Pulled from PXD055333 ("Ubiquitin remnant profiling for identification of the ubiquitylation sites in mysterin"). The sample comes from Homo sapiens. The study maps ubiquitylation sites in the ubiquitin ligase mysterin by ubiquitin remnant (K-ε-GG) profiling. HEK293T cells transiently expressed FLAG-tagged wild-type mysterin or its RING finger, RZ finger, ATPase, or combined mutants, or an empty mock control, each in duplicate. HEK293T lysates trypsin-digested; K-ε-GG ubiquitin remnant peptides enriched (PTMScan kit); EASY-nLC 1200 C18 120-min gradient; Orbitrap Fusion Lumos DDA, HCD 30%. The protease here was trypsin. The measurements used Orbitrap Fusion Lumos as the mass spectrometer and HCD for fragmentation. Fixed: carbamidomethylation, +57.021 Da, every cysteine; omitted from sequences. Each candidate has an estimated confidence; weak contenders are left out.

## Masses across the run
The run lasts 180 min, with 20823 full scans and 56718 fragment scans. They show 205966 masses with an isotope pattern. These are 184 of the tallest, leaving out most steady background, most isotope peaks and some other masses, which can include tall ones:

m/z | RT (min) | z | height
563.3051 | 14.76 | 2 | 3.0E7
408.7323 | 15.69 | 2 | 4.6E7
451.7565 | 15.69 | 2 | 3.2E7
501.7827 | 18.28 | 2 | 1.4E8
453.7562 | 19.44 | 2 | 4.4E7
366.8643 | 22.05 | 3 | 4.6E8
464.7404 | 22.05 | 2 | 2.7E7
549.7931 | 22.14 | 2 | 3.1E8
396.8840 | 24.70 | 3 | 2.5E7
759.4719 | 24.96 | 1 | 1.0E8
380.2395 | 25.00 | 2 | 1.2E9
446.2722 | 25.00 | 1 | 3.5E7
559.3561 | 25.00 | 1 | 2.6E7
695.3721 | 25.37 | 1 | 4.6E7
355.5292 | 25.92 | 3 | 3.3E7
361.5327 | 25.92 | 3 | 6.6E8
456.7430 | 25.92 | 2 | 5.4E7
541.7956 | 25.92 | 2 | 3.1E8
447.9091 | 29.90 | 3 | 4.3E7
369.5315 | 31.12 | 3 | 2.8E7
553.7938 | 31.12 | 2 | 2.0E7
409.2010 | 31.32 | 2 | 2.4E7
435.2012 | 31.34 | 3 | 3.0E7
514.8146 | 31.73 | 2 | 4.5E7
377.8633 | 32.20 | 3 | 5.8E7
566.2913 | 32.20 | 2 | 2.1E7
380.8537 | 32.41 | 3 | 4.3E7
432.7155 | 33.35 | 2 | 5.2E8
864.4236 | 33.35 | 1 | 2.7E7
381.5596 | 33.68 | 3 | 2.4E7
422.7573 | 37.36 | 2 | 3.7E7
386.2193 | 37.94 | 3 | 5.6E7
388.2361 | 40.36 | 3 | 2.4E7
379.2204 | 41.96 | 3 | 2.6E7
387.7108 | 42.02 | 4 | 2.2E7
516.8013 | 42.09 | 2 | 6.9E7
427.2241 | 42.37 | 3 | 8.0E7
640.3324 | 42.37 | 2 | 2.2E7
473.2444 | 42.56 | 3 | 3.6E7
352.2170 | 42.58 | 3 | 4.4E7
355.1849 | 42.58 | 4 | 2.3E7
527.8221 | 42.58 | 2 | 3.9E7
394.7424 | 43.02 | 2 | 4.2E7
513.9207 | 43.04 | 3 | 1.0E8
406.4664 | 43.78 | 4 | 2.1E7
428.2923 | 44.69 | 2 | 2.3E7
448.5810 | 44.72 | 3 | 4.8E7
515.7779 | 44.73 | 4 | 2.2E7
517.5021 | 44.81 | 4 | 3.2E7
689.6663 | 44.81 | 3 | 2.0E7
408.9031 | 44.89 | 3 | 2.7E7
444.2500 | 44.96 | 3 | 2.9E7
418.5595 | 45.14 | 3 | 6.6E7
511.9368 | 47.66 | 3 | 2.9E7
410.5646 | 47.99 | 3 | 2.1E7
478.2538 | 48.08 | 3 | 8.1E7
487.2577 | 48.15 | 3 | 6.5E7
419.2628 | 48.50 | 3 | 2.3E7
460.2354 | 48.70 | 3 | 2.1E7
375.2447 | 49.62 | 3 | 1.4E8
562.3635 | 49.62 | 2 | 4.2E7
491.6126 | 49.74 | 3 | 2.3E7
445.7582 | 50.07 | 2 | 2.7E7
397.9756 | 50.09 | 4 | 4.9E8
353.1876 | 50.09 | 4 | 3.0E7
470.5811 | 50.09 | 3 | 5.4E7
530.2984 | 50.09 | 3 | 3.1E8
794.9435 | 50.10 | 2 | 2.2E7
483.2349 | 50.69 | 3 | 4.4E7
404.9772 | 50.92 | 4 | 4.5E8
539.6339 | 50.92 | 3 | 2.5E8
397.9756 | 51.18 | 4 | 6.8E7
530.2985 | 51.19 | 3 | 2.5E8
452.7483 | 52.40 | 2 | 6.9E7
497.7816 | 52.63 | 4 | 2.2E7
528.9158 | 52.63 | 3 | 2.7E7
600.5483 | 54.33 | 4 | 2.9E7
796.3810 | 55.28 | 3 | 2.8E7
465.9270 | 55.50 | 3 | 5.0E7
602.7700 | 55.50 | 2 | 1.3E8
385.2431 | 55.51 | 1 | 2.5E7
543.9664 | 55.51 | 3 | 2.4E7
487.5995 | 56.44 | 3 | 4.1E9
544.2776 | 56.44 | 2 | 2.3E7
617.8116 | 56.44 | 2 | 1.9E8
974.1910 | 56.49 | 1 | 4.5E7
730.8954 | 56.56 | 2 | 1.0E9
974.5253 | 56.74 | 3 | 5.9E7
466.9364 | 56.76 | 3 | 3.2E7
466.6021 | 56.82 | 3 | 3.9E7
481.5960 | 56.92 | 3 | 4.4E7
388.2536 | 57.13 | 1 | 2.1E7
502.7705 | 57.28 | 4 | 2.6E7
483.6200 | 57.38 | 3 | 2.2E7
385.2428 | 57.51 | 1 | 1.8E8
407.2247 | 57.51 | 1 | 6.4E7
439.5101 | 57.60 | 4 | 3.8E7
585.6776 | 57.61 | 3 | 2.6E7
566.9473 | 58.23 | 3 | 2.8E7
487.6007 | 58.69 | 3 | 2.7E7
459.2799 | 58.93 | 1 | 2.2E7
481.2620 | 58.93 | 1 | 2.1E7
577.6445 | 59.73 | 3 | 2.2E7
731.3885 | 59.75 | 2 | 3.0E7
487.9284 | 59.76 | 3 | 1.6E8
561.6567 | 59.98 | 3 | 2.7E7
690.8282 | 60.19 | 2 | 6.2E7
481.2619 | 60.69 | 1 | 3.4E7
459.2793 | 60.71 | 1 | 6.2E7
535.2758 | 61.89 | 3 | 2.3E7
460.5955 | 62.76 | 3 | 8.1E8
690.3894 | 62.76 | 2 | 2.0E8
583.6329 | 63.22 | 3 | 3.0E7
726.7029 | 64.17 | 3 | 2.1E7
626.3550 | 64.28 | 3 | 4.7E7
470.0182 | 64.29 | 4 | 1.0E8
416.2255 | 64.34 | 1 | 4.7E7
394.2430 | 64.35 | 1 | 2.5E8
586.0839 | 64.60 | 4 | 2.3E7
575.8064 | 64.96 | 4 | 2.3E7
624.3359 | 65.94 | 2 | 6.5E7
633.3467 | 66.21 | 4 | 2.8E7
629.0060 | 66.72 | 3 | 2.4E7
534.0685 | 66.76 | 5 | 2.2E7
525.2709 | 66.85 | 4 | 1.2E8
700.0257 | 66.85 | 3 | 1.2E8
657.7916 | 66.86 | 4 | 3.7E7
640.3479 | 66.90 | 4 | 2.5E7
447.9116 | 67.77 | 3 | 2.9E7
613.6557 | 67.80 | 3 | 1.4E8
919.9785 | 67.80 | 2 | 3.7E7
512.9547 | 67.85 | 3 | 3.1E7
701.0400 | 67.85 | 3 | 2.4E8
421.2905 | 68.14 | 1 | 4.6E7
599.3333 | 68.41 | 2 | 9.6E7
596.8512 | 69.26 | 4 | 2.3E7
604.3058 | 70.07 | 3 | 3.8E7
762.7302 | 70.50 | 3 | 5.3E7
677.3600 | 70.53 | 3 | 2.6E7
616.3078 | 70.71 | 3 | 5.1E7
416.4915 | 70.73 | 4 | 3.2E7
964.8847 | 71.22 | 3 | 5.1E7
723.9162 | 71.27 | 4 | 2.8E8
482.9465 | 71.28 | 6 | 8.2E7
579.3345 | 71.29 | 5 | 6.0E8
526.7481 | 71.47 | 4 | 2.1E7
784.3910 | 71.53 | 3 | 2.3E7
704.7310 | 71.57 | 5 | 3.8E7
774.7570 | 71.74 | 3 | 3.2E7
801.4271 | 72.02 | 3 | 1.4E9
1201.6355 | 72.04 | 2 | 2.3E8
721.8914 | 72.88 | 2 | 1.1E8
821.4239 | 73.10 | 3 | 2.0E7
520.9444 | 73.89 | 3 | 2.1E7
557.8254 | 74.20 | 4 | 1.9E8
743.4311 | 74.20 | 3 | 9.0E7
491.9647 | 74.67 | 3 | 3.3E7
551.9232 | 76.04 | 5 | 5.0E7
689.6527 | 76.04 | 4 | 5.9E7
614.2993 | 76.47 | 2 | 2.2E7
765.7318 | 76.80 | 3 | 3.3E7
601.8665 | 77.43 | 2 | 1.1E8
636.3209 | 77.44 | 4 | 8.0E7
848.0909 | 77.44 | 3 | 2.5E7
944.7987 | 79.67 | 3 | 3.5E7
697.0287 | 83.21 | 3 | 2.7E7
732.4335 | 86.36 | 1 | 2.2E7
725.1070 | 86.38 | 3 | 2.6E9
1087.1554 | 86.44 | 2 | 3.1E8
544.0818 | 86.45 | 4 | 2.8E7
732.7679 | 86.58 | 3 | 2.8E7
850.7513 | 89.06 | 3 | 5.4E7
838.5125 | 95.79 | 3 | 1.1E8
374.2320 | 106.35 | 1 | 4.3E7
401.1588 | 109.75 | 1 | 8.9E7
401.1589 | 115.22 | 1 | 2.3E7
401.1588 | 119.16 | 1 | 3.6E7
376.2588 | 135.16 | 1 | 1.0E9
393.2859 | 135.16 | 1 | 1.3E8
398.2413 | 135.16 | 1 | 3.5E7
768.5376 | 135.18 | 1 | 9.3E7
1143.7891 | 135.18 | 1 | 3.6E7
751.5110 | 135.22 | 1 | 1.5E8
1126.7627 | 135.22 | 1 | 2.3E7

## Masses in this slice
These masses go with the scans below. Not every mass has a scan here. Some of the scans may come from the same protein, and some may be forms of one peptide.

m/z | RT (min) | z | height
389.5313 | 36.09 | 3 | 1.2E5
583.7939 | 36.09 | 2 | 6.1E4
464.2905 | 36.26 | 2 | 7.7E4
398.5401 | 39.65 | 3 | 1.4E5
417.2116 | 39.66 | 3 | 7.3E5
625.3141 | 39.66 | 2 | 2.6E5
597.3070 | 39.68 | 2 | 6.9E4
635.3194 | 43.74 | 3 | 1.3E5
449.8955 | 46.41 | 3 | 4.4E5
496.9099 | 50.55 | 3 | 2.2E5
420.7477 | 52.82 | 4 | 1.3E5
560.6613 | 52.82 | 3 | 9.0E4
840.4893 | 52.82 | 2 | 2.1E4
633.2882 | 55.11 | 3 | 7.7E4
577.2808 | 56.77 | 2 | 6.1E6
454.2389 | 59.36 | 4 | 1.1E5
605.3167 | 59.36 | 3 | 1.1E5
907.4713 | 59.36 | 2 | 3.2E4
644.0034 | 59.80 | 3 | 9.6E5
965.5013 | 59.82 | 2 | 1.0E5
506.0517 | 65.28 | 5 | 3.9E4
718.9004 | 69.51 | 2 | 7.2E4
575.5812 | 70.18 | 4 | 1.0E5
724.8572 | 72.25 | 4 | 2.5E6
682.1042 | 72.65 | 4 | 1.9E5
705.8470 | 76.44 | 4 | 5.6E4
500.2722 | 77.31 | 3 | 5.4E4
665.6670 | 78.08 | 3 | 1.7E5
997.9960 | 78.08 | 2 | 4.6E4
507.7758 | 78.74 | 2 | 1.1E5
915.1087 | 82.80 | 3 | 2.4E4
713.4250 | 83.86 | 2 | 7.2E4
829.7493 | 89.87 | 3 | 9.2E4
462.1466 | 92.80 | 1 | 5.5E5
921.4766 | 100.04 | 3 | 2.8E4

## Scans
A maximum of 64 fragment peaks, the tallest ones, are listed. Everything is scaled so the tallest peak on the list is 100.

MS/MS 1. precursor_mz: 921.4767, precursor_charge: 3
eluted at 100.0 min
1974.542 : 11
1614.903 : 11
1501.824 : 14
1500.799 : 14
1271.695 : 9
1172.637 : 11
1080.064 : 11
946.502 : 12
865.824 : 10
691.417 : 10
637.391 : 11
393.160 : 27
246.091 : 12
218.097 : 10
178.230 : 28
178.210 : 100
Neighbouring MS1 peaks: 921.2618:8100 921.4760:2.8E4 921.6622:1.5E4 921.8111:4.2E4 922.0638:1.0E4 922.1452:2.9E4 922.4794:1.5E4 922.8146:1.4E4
Match: NMFLVGEGDSVITQVLNK(gg)SLAEQR, 60%
Protein: PC4 and SFRS1-interacting protein (PSIP1, O75475), if the peptide is right
Interpreted peaks: 1172.637 [y_9] | 1271.695 [y_10] | 1500.799 [y_12] | 246.091 [b_2] | 393.160 [b_3] | 218.097 [a_2]

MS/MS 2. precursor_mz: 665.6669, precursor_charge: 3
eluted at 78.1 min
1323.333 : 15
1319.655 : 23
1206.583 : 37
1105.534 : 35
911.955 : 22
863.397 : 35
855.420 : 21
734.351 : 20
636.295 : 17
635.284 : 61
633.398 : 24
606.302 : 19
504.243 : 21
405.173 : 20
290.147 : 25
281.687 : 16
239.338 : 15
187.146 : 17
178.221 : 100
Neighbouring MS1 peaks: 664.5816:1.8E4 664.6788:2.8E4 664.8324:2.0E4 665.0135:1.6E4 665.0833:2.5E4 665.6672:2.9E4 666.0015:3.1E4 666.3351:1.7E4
Match: ATIGADFLTK(gg)EVMVDDR, 99%
Protein: Ras-related protein Rab-7a (RAB7A, P51149)
Interpreted peaks: 290.147 [y_2] | 405.173 [y_3] | 504.243 [y_4] | 635.284 [y_5] | 734.351 [y_6] | 863.397 [y_7] | 1105.534 [y_8] | 1206.583 [y_9] | 1319.655 [y_10] | 855.420 [y_14++] | 911.955 [y_15++]

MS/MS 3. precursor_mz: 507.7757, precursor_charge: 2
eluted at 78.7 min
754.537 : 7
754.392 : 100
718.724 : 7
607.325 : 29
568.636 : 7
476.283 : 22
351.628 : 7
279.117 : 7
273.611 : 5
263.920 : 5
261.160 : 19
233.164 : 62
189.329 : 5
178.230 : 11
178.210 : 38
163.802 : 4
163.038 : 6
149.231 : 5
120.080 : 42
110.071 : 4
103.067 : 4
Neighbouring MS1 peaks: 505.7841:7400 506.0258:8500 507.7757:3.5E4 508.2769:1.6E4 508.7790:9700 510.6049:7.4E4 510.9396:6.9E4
Match: FIFMLSTR, 90%
Protein: SWI/SNF-related matrix-associated actin-dependent regulator of chromatin subfamily A member 1 (SMARCA1, P28370)
Interpreted peaks: 476.283 [y_4] | 607.325 [y_5] | 754.392 [y_6] | 261.160 [b_2] | 233.164 [a_2] | 279.117 [internal-FM] | 120.080 [imm(F)]

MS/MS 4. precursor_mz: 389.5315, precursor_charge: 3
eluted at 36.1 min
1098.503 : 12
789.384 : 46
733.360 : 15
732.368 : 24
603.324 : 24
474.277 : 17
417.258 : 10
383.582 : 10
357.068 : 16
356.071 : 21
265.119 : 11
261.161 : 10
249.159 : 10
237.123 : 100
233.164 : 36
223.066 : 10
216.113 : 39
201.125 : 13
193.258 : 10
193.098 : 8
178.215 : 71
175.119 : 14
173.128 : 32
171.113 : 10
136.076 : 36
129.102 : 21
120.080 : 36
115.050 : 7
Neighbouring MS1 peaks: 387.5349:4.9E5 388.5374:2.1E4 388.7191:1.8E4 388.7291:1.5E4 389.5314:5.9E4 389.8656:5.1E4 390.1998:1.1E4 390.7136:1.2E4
Match: TYLGEEGK(gg)R, 99%
Protein: N-terminal Xaa-Pro-Lys N-methyltransferase 1 (NTMT1, Q9BV86)
Interpreted peaks: 175.119 [y_1] | 417.258 [y_2] | 474.277 [y_3] | 603.324 [y_4] | 732.368 [y_5] | 789.384 [y_6] | 265.119 [b_2] | 237.123 [a_2] | 171.113 [internal-LG] | 136.076 [imm(Y)]

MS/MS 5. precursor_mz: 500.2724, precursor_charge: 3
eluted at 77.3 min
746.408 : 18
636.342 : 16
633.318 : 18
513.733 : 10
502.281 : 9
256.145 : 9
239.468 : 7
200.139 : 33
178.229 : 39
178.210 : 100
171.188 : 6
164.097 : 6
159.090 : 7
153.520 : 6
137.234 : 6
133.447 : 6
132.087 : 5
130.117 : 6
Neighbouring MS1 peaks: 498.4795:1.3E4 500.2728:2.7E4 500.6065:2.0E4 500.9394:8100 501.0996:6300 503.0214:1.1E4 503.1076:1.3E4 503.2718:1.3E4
Match: NLPWK(gg)IMVMPR, 90%
Protein: Ubiquitin carboxyl-terminal hydrolase 7 (USP7, Q93009)
Interpreted peaks: 502.281 [y_4] | 633.318 [y_5] | 746.408 [y_6] | 636.342 [y_9++] | 200.139 [a_2] | 159.090 [imm(W)]

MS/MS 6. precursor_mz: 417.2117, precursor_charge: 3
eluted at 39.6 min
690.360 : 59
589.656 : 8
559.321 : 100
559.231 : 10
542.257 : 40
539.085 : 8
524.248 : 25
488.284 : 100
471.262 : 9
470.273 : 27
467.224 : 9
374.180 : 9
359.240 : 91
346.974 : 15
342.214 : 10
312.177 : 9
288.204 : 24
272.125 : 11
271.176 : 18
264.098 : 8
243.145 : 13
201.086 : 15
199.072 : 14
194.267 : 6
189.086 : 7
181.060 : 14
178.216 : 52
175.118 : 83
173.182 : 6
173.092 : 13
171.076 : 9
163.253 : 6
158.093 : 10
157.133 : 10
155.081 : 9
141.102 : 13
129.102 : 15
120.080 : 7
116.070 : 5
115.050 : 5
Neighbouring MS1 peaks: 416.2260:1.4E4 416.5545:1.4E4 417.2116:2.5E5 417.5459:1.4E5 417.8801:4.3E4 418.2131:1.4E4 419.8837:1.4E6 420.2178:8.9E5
Match: ESTK(gg)MAEAIR, 99%
Protein: Chromodomain Y-like protein (CDYL, Q9Y232)
Interpreted peaks: 175.118 [y_1] | 288.204 [y_2] | 359.240 [y_3] | 488.284 [y_4] | 559.321 [y_5] | 690.360 [y_6] | 158.093 [y_1-NH3] | 271.176 [y_2-NH3] | 342.214 [y_3-NH3] | 470.273 [y_4-H2O] | 471.262 [y_4-NH3] | 199.072 [b_2-H2O] | 542.257 [b_4-H2O] | 272.125 [b_4-NH3++] | 189.086 [a_2] | 173.092 [internal-AE-CO] | 201.086 [internal-AE]

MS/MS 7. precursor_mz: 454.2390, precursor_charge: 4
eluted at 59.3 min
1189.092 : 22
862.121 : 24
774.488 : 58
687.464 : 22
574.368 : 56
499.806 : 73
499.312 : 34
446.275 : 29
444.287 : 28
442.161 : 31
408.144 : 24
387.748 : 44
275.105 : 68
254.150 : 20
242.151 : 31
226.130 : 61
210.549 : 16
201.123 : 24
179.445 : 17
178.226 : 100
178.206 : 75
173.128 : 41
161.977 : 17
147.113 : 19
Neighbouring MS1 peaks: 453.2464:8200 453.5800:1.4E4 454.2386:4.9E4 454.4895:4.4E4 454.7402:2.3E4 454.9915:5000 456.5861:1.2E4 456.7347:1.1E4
Match: EDYYDIQLSIKGK(gg)K, 95%
Protein: Ubiquitin carboxyl-terminal hydrolase 7 (USP7, Q93009)
Interpreted peaks: 147.113 [y_1] | 446.275 [y_3] | 574.368 [y_4] | 687.464 [y_5] | 774.488 [y_6] | 387.748 [y_6++] | 444.287 [y_7++] | 408.144 [b_3] | 499.312 [y_8-H2O++] | 499.806 [y_8-NH3++] | 173.128 [internal-LS-CO] | 201.123 [internal-LS] | 242.151 [internal-IQ] | 442.161 [internal-DYY]

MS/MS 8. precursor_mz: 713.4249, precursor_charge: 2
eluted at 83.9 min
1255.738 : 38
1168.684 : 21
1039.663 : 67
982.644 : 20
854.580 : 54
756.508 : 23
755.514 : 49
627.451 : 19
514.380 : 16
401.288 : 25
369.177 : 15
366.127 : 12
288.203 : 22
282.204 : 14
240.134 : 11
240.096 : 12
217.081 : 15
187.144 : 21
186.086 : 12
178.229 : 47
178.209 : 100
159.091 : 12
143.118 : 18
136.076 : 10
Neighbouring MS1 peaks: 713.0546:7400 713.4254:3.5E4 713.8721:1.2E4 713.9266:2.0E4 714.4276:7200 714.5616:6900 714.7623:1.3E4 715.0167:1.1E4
Match: GLSEGQVQLLLLR, 99%
Protein: Brefeldin A-inhibited guanine nucleotide-exchange protein 3 (ARFGEF3, Q5TH69)
Interpreted peaks: 288.203 [y_2] | 401.288 [y_3] | 627.451 [y_5] | 755.514 [y_6] | 854.580 [y_7] | 982.644 [y_8] | 1039.663 [y_9] | 1255.738 [y_11] | 240.134 [b_3-H2O] | 369.177 [b_4-H2O] | 143.118 [a_2] | 186.086 [internal-GQ] | 217.081 [internal-SE]

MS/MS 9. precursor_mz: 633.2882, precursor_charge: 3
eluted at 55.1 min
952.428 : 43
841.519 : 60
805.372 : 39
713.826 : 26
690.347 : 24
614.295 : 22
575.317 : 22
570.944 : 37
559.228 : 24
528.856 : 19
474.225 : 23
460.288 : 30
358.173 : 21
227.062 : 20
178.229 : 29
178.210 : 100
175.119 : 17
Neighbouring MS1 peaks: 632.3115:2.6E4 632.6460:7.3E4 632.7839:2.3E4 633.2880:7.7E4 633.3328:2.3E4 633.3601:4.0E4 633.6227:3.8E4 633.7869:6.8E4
Match: GDGK(gg)WCKFDDDVVSR, 65%; else GDGKWCK(gg)FDDDVVSR, 35%
Positional isomers that this scan does not fully resolve.
Protein: Ubiquitin carboxyl-terminal hydrolase 7 (USP7, Q93009)
Interpreted peaks (top candidate): 175.119 [y_1] | 460.288 [y_4] | 575.317 [y_5] | 690.347 [y_6] | 805.372 [y_7] | 952.428 [y_8] | 713.826 [y_11++]

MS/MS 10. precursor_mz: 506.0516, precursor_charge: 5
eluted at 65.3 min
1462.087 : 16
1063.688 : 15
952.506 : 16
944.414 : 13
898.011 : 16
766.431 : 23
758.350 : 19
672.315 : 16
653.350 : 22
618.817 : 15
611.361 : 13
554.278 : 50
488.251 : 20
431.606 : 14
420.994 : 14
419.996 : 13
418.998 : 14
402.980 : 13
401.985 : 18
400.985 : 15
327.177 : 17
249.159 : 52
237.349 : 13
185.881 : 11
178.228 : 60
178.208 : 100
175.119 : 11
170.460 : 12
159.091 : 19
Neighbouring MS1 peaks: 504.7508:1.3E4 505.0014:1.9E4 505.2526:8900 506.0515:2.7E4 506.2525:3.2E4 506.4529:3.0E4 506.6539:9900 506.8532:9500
Match: YIGTGHADTTK(gg)WEWLVNQHR, 90%
Protein: Splicing factor 3B subunit 5 (SF3B5, Q9BWJ5)
Interpreted peaks: 175.119 [y_1] | 554.278 [y_4] | 653.350 [y_5] | 327.177 [y_5++] | 766.431 [y_6] | 952.506 [y_7] | 249.159 [a_2] | 159.091 [imm(W)]

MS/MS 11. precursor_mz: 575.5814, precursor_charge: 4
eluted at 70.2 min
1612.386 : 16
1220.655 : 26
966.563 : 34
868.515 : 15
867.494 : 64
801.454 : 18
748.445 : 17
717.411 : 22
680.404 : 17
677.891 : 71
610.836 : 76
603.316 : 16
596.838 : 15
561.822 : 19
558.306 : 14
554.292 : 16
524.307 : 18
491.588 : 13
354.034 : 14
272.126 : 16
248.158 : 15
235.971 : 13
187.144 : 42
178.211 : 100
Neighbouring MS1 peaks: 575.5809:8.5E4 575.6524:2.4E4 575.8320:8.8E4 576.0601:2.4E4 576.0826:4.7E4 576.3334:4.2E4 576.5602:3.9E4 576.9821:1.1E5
Match: LSHLKPSSEGLAIVTK(gg)YITK, 90%
Protein: RNA-binding protein RO60 (RO60, P10155)
Interpreted peaks: 248.158 [y_2] | 524.307 [y_4] | 867.494 [y_6] | 966.563 [y_7] | 1220.655 [b_12] | 610.836 [b_12++] | 272.126 [internal-PSS]

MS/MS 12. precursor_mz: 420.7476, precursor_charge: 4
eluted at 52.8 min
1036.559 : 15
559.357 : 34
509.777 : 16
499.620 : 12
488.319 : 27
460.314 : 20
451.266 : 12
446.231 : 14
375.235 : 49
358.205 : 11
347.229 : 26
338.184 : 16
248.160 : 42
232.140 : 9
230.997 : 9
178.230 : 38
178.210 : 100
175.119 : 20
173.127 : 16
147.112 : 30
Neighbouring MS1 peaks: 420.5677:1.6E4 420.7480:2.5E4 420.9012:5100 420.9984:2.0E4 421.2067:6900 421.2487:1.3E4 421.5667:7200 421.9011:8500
Match: LSHLKPSSEGLAIVTK, 90%
Protein: RNA-binding protein RO60 (RO60, P10155)
Interpreted peaks: 147.112 [y_1] | 248.160 [y_2] | 347.229 [y_3] | 460.314 [y_4] | 338.184 [b_3] | 451.266 [b_4] | 173.127 [a_2]

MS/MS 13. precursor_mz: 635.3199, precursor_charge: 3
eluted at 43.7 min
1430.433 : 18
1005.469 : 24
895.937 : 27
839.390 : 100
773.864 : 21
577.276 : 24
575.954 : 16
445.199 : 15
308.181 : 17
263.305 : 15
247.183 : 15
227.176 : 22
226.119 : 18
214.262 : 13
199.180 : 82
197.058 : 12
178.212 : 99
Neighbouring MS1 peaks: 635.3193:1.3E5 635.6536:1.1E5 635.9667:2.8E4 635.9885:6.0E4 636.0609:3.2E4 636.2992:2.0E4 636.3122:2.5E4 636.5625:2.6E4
Match: IIMADKEVGNK(gg)EDAEK, 30%; else IIMADK(gg)EVGNKEDAEK, 20%; else IIMADKEVGNKEDAEK(gg), 10%
Positional isomers that this scan does not fully resolve.
Protein: BRCA1-A complex subunit RAP80 (UIMC1, Q96RL1), if the peptide is right
Interpreted peaks (top candidate): 773.864 [y_13++] | 839.390 [y_14++] | 895.937 [y_15++] | 227.176 [b_2] | 445.199 [y_4-NH3] | 199.180 [a_2]

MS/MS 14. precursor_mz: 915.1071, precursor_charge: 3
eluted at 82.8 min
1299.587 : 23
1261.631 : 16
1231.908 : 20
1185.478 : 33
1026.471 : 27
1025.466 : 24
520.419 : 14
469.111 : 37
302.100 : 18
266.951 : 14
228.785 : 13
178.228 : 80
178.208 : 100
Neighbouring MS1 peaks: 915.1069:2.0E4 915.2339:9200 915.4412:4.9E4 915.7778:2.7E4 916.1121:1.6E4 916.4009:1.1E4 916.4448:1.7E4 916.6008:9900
Match: TTK(gg)QEPMLFALAICSQCSDISTK, 60%
Protein: RNA-binding protein RO60 (RO60, P10155), if the peptide is right
Interpreted peaks: 1025.466 [y_9] | 1185.478 [y_10] | 1261.631 [b_10] | 1026.471 [y_9 iso1]

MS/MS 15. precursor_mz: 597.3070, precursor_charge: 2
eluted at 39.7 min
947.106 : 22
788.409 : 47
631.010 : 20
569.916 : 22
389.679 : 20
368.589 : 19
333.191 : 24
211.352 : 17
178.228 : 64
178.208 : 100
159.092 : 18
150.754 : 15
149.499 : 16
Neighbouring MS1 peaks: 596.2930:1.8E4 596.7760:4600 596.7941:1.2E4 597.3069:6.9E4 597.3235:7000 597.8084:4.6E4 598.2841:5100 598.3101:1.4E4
Match: K(gg)YGNANVWK, 90%
Protein: Serine/threonine-protein phosphatase 2A catalytic subunit alpha isoform (PPP2CA, P67775) (or a close relative)
Interpreted peaks: 333.191 [y_2] | 788.409 [y_7] | 159.092 [imm(W)]

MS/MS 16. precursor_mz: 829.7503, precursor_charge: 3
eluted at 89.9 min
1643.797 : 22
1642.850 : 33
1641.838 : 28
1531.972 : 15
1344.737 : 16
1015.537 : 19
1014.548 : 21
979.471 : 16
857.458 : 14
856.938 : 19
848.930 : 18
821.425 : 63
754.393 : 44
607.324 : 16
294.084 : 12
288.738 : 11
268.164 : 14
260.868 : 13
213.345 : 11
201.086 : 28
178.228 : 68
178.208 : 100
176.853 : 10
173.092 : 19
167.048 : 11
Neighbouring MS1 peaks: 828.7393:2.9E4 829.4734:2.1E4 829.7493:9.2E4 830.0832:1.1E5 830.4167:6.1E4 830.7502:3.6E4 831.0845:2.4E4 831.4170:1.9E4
Match: EAIEAFNAPNSSK(gg)FIFMLSTR, 90%
Protein: SWI/SNF-related matrix-associated actin-dependent regulator of chromatin subfamily A member 1 (SMARCA1, P28370)
Interpreted peaks: 607.324 [y_5] | 754.393 [y_6] | 1014.548 [y_8] | 1641.838 [y_13] | 821.425 [y_13++] | 856.938 [y_14++] | 201.086 [b_2] | 173.092 [a_2] | 1642.850 [y_13 iso1]

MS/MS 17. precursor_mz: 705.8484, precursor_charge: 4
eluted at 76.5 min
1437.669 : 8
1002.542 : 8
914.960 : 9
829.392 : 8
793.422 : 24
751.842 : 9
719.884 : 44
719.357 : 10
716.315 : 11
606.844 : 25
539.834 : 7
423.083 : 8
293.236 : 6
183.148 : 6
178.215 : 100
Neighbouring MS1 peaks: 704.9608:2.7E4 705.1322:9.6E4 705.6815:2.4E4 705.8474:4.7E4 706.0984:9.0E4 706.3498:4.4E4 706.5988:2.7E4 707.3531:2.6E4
Match: QETEVELYNEFPEPIKLDK(gg)NDR, 45%; else QETEVELYNEFPEPIK(gg)LDKNDR, 45%
Positional isomers that this scan does not fully resolve.
Protein: Ras-related protein Rab-7a (RAB7A, P51149)
Interpreted peaks (top candidate): 1002.542 [y_7] | 606.844 [y_9++] | 719.884 [y_11++] | 793.422 [y_12++] | 914.960 [y_14++] | 716.315 [b_6] | 829.392 [b_7]

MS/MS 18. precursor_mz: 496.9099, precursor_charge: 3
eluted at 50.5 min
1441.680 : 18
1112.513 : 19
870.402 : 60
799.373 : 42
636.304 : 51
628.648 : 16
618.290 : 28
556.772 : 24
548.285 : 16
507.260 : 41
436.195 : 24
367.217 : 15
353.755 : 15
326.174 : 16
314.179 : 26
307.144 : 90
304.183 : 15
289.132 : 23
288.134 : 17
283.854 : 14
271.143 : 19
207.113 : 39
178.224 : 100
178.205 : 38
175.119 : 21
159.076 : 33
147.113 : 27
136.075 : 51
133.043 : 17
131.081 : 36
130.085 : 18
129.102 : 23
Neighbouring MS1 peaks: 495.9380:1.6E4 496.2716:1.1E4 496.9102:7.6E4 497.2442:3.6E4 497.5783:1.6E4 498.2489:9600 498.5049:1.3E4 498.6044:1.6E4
Match: no confident match

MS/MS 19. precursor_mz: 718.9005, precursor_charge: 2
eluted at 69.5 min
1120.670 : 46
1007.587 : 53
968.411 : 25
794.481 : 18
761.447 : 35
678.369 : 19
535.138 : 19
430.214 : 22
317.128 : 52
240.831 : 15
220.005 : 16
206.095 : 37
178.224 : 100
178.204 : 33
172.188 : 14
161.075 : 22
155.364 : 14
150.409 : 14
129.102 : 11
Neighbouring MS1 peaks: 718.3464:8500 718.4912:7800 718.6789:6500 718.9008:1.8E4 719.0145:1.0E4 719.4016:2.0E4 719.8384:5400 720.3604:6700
Match: GGMALALAVTK(gg)YK, 55%
Protein: RNA-binding protein RO60 (RO60, P10155), if the peptide is right
Interpreted peaks: 1007.587 [y_8] | 1120.670 [y_9] | 317.128 [b_4] | 430.214 [b_5] | 129.102 [y_1-H2O]

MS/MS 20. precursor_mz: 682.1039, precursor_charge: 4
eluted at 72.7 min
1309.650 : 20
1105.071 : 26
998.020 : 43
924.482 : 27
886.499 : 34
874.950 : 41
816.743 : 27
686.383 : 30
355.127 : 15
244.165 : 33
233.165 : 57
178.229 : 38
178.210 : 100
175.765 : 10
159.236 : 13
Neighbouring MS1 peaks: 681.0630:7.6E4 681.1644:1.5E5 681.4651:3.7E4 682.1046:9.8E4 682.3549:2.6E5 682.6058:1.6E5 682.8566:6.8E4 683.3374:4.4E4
Match: no peptide assigned

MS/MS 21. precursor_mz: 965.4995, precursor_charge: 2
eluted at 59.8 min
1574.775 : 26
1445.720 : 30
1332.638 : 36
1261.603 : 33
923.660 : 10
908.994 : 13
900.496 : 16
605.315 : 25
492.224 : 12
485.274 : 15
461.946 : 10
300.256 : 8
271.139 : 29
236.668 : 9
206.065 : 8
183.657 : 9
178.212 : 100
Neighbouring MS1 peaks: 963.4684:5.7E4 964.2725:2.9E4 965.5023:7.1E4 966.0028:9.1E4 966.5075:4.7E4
Match: IK(gg)ELASCNPVVLEESK, 90%
Protein: Chromodomain Y-like protein (CDYL, Q9Y232)
Interpreted peaks: 492.224 [y_4] | 605.315 [y_5] | 900.496 [y_8] | 1261.603 [y_11] | 1332.638 [y_12] | 1445.720 [y_13] | 1574.775 [y_14] | 485.274 [b_3]

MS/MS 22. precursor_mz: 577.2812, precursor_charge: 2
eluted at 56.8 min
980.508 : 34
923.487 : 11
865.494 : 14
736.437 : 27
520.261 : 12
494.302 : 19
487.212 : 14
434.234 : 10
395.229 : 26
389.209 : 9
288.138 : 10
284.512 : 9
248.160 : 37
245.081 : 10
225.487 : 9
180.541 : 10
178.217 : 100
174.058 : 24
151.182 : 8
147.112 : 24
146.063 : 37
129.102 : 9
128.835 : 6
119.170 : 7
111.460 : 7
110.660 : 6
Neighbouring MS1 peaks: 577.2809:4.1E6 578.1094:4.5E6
Match: (ac)-MDEK(gg)VFTK, 99%
Protein: Serine/threonine-protein phosphatase 2A catalytic subunit alpha isoform (PPP2CA, P67775)
Interpreted peaks: 147.112 [y_1] | 248.160 [y_2] | 395.229 [y_3] | 494.302 [y_4] | 736.437 [y_5] | 865.494 [y_6] | 980.508 [y_7] | 174.058 [b_1] | 129.102 [y_1-H2O] | 146.063 [a_1] | 487.212 [internal-DEK(gg)]

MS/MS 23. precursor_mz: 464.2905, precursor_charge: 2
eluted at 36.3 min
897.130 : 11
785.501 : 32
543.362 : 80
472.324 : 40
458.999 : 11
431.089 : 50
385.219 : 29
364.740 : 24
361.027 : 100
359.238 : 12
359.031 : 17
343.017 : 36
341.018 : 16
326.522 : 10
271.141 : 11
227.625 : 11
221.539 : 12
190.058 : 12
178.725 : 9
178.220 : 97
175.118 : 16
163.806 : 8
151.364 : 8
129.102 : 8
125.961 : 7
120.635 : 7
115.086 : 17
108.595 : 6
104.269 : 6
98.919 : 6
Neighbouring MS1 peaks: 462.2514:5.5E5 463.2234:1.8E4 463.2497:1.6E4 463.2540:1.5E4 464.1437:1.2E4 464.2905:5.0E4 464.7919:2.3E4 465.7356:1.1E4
Match: AAK(gg)ALLAR, 99%
Protein: Glutamate--cysteine ligase regulatory subunit (GCLM, P48507)
Interpreted peaks: 175.118 [y_1] | 359.238 [y_3] | 472.324 [y_4] | 543.362 [y_5] | 785.501 [y_6] | 385.219 [b_3] | 115.086 [a_2]

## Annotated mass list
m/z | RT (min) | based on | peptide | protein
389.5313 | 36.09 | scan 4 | TYLGEEGK(gg)R | NTMT1
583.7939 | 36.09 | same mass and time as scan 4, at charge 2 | TYLGEEGK(gg)R | NTMT1
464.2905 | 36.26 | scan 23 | AAK(gg)ALLAR | GCLM
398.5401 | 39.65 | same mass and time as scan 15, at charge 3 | K(gg)YGNANVWK | PPP2CA (or a close relative)
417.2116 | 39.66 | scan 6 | ESTK(gg)MAEAIR | CDYL
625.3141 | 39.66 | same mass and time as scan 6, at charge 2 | ESTK(gg)MAEAIR | CDYL
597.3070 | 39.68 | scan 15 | K(gg)YGNANVWK | PPP2CA (or a close relative)
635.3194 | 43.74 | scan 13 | IIMADKEVGNK(gg)EDAEK (only a guess) | UIMC1, if the peptide is right
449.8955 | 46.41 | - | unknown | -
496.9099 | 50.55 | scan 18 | unknown | -
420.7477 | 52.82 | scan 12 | LSHLKPSSEGLAIVTK | RO60
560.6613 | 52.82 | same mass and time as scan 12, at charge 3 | LSHLKPSSEGLAIVTK | RO60
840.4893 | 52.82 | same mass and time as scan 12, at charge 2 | LSHLKPSSEGLAIVTK | RO60
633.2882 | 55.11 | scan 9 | GDGK(gg)WCKFDDDVVSR (site uncertain) | USP7
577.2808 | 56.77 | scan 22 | (ac)-MDEK(gg)VFTK | PPP2CA
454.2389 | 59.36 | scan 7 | EDYYDIQLSIKGK(gg)K | USP7
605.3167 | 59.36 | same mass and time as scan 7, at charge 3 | EDYYDIQLSIKGK(gg)K | USP7
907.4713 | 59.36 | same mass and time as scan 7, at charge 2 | EDYYDIQLSIKGK(gg)K | USP7
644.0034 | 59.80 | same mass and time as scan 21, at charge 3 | IK(gg)ELASCNPVVLEESK | CDYL
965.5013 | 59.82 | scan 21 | IK(gg)ELASCNPVVLEESK | CDYL
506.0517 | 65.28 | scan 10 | YIGTGHADTTK(gg)WEWLVNQHR | SF3B5
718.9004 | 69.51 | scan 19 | GGMALALAVTK(gg)YK (uncertain) | RO60, if the peptide is right
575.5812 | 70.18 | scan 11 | LSHLKPSSEGLAIVTK(gg)YITK | RO60
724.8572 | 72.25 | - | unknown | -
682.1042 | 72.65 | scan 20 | unknown | -
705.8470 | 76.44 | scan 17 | QETEVELYNEFPEPIKLDK(gg)NDR (site uncertain) | RAB7A
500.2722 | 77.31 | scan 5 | NLPWK(gg)IMVMPR | USP7
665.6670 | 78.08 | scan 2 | ATIGADFLTK(gg)EVMVDDR | RAB7A
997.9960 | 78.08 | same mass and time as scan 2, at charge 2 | ATIGADFLTK(gg)EVMVDDR | RAB7A
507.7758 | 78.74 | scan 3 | FIFMLSTR | SMARCA1
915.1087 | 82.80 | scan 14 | TTK(gg)QEPMLFALAICSQCSDISTK (uncertain) | RO60, if the peptide is right
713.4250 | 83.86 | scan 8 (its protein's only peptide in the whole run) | GLSEGQVQLLLLR | ARFGEF3 (rests on one peptide)
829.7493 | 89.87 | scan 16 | EAIEAFNAPNSSK(gg)FIFMLSTR | SMARCA1
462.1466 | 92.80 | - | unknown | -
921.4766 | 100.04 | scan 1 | NMFLVGEGDSVITQVLNK(gg)SLAEQR (uncertain) | PSIP1, if the peptide is right

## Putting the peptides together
- Scans 2 and 17: 2 peptides of Ras-related protein Rab-7a (RAB7A, P51149). These scans cover residues 39-55 and 176-197 of its 207 residues.
- Scans 3 and 16: 2 peptides of SWI/SNF-related matrix-associated actin-dependent regulator of chromatin subfamily A member 1 (SMARCA1, P28370). These scans cover residues 543-563 of its 1042 residues.
- Scans 5, 7 and 9: 3 peptides of Ubiquitin carboxyl-terminal hydrolase 7 (USP7, Q93009). These scans cover residues 94-104, 345-358 and 473-487 of its 1102 residues.
- Scans 6 and 21: 2 peptides of Chromodomain Y-like protein (CDYL, Q9Y232). These scans cover residues 419-428 and 537-552 of its 598 residues.
- Scans 11 and 12: 2 peptides of RNA-binding protein RO60 (RO60, P10155). These scans cover residues 185-204 of its 538 residues. Scans 14 and 19 may belong here too.
- Scans 15 and 22: 2 peptides of Serine/threonine-protein phosphatase 2A catalytic subunit alpha isoform (PPP2CA, P67775). These scans cover residues 1-8 and 136-144 of its 309 residues. 1 of the peptides could also come from a close relative.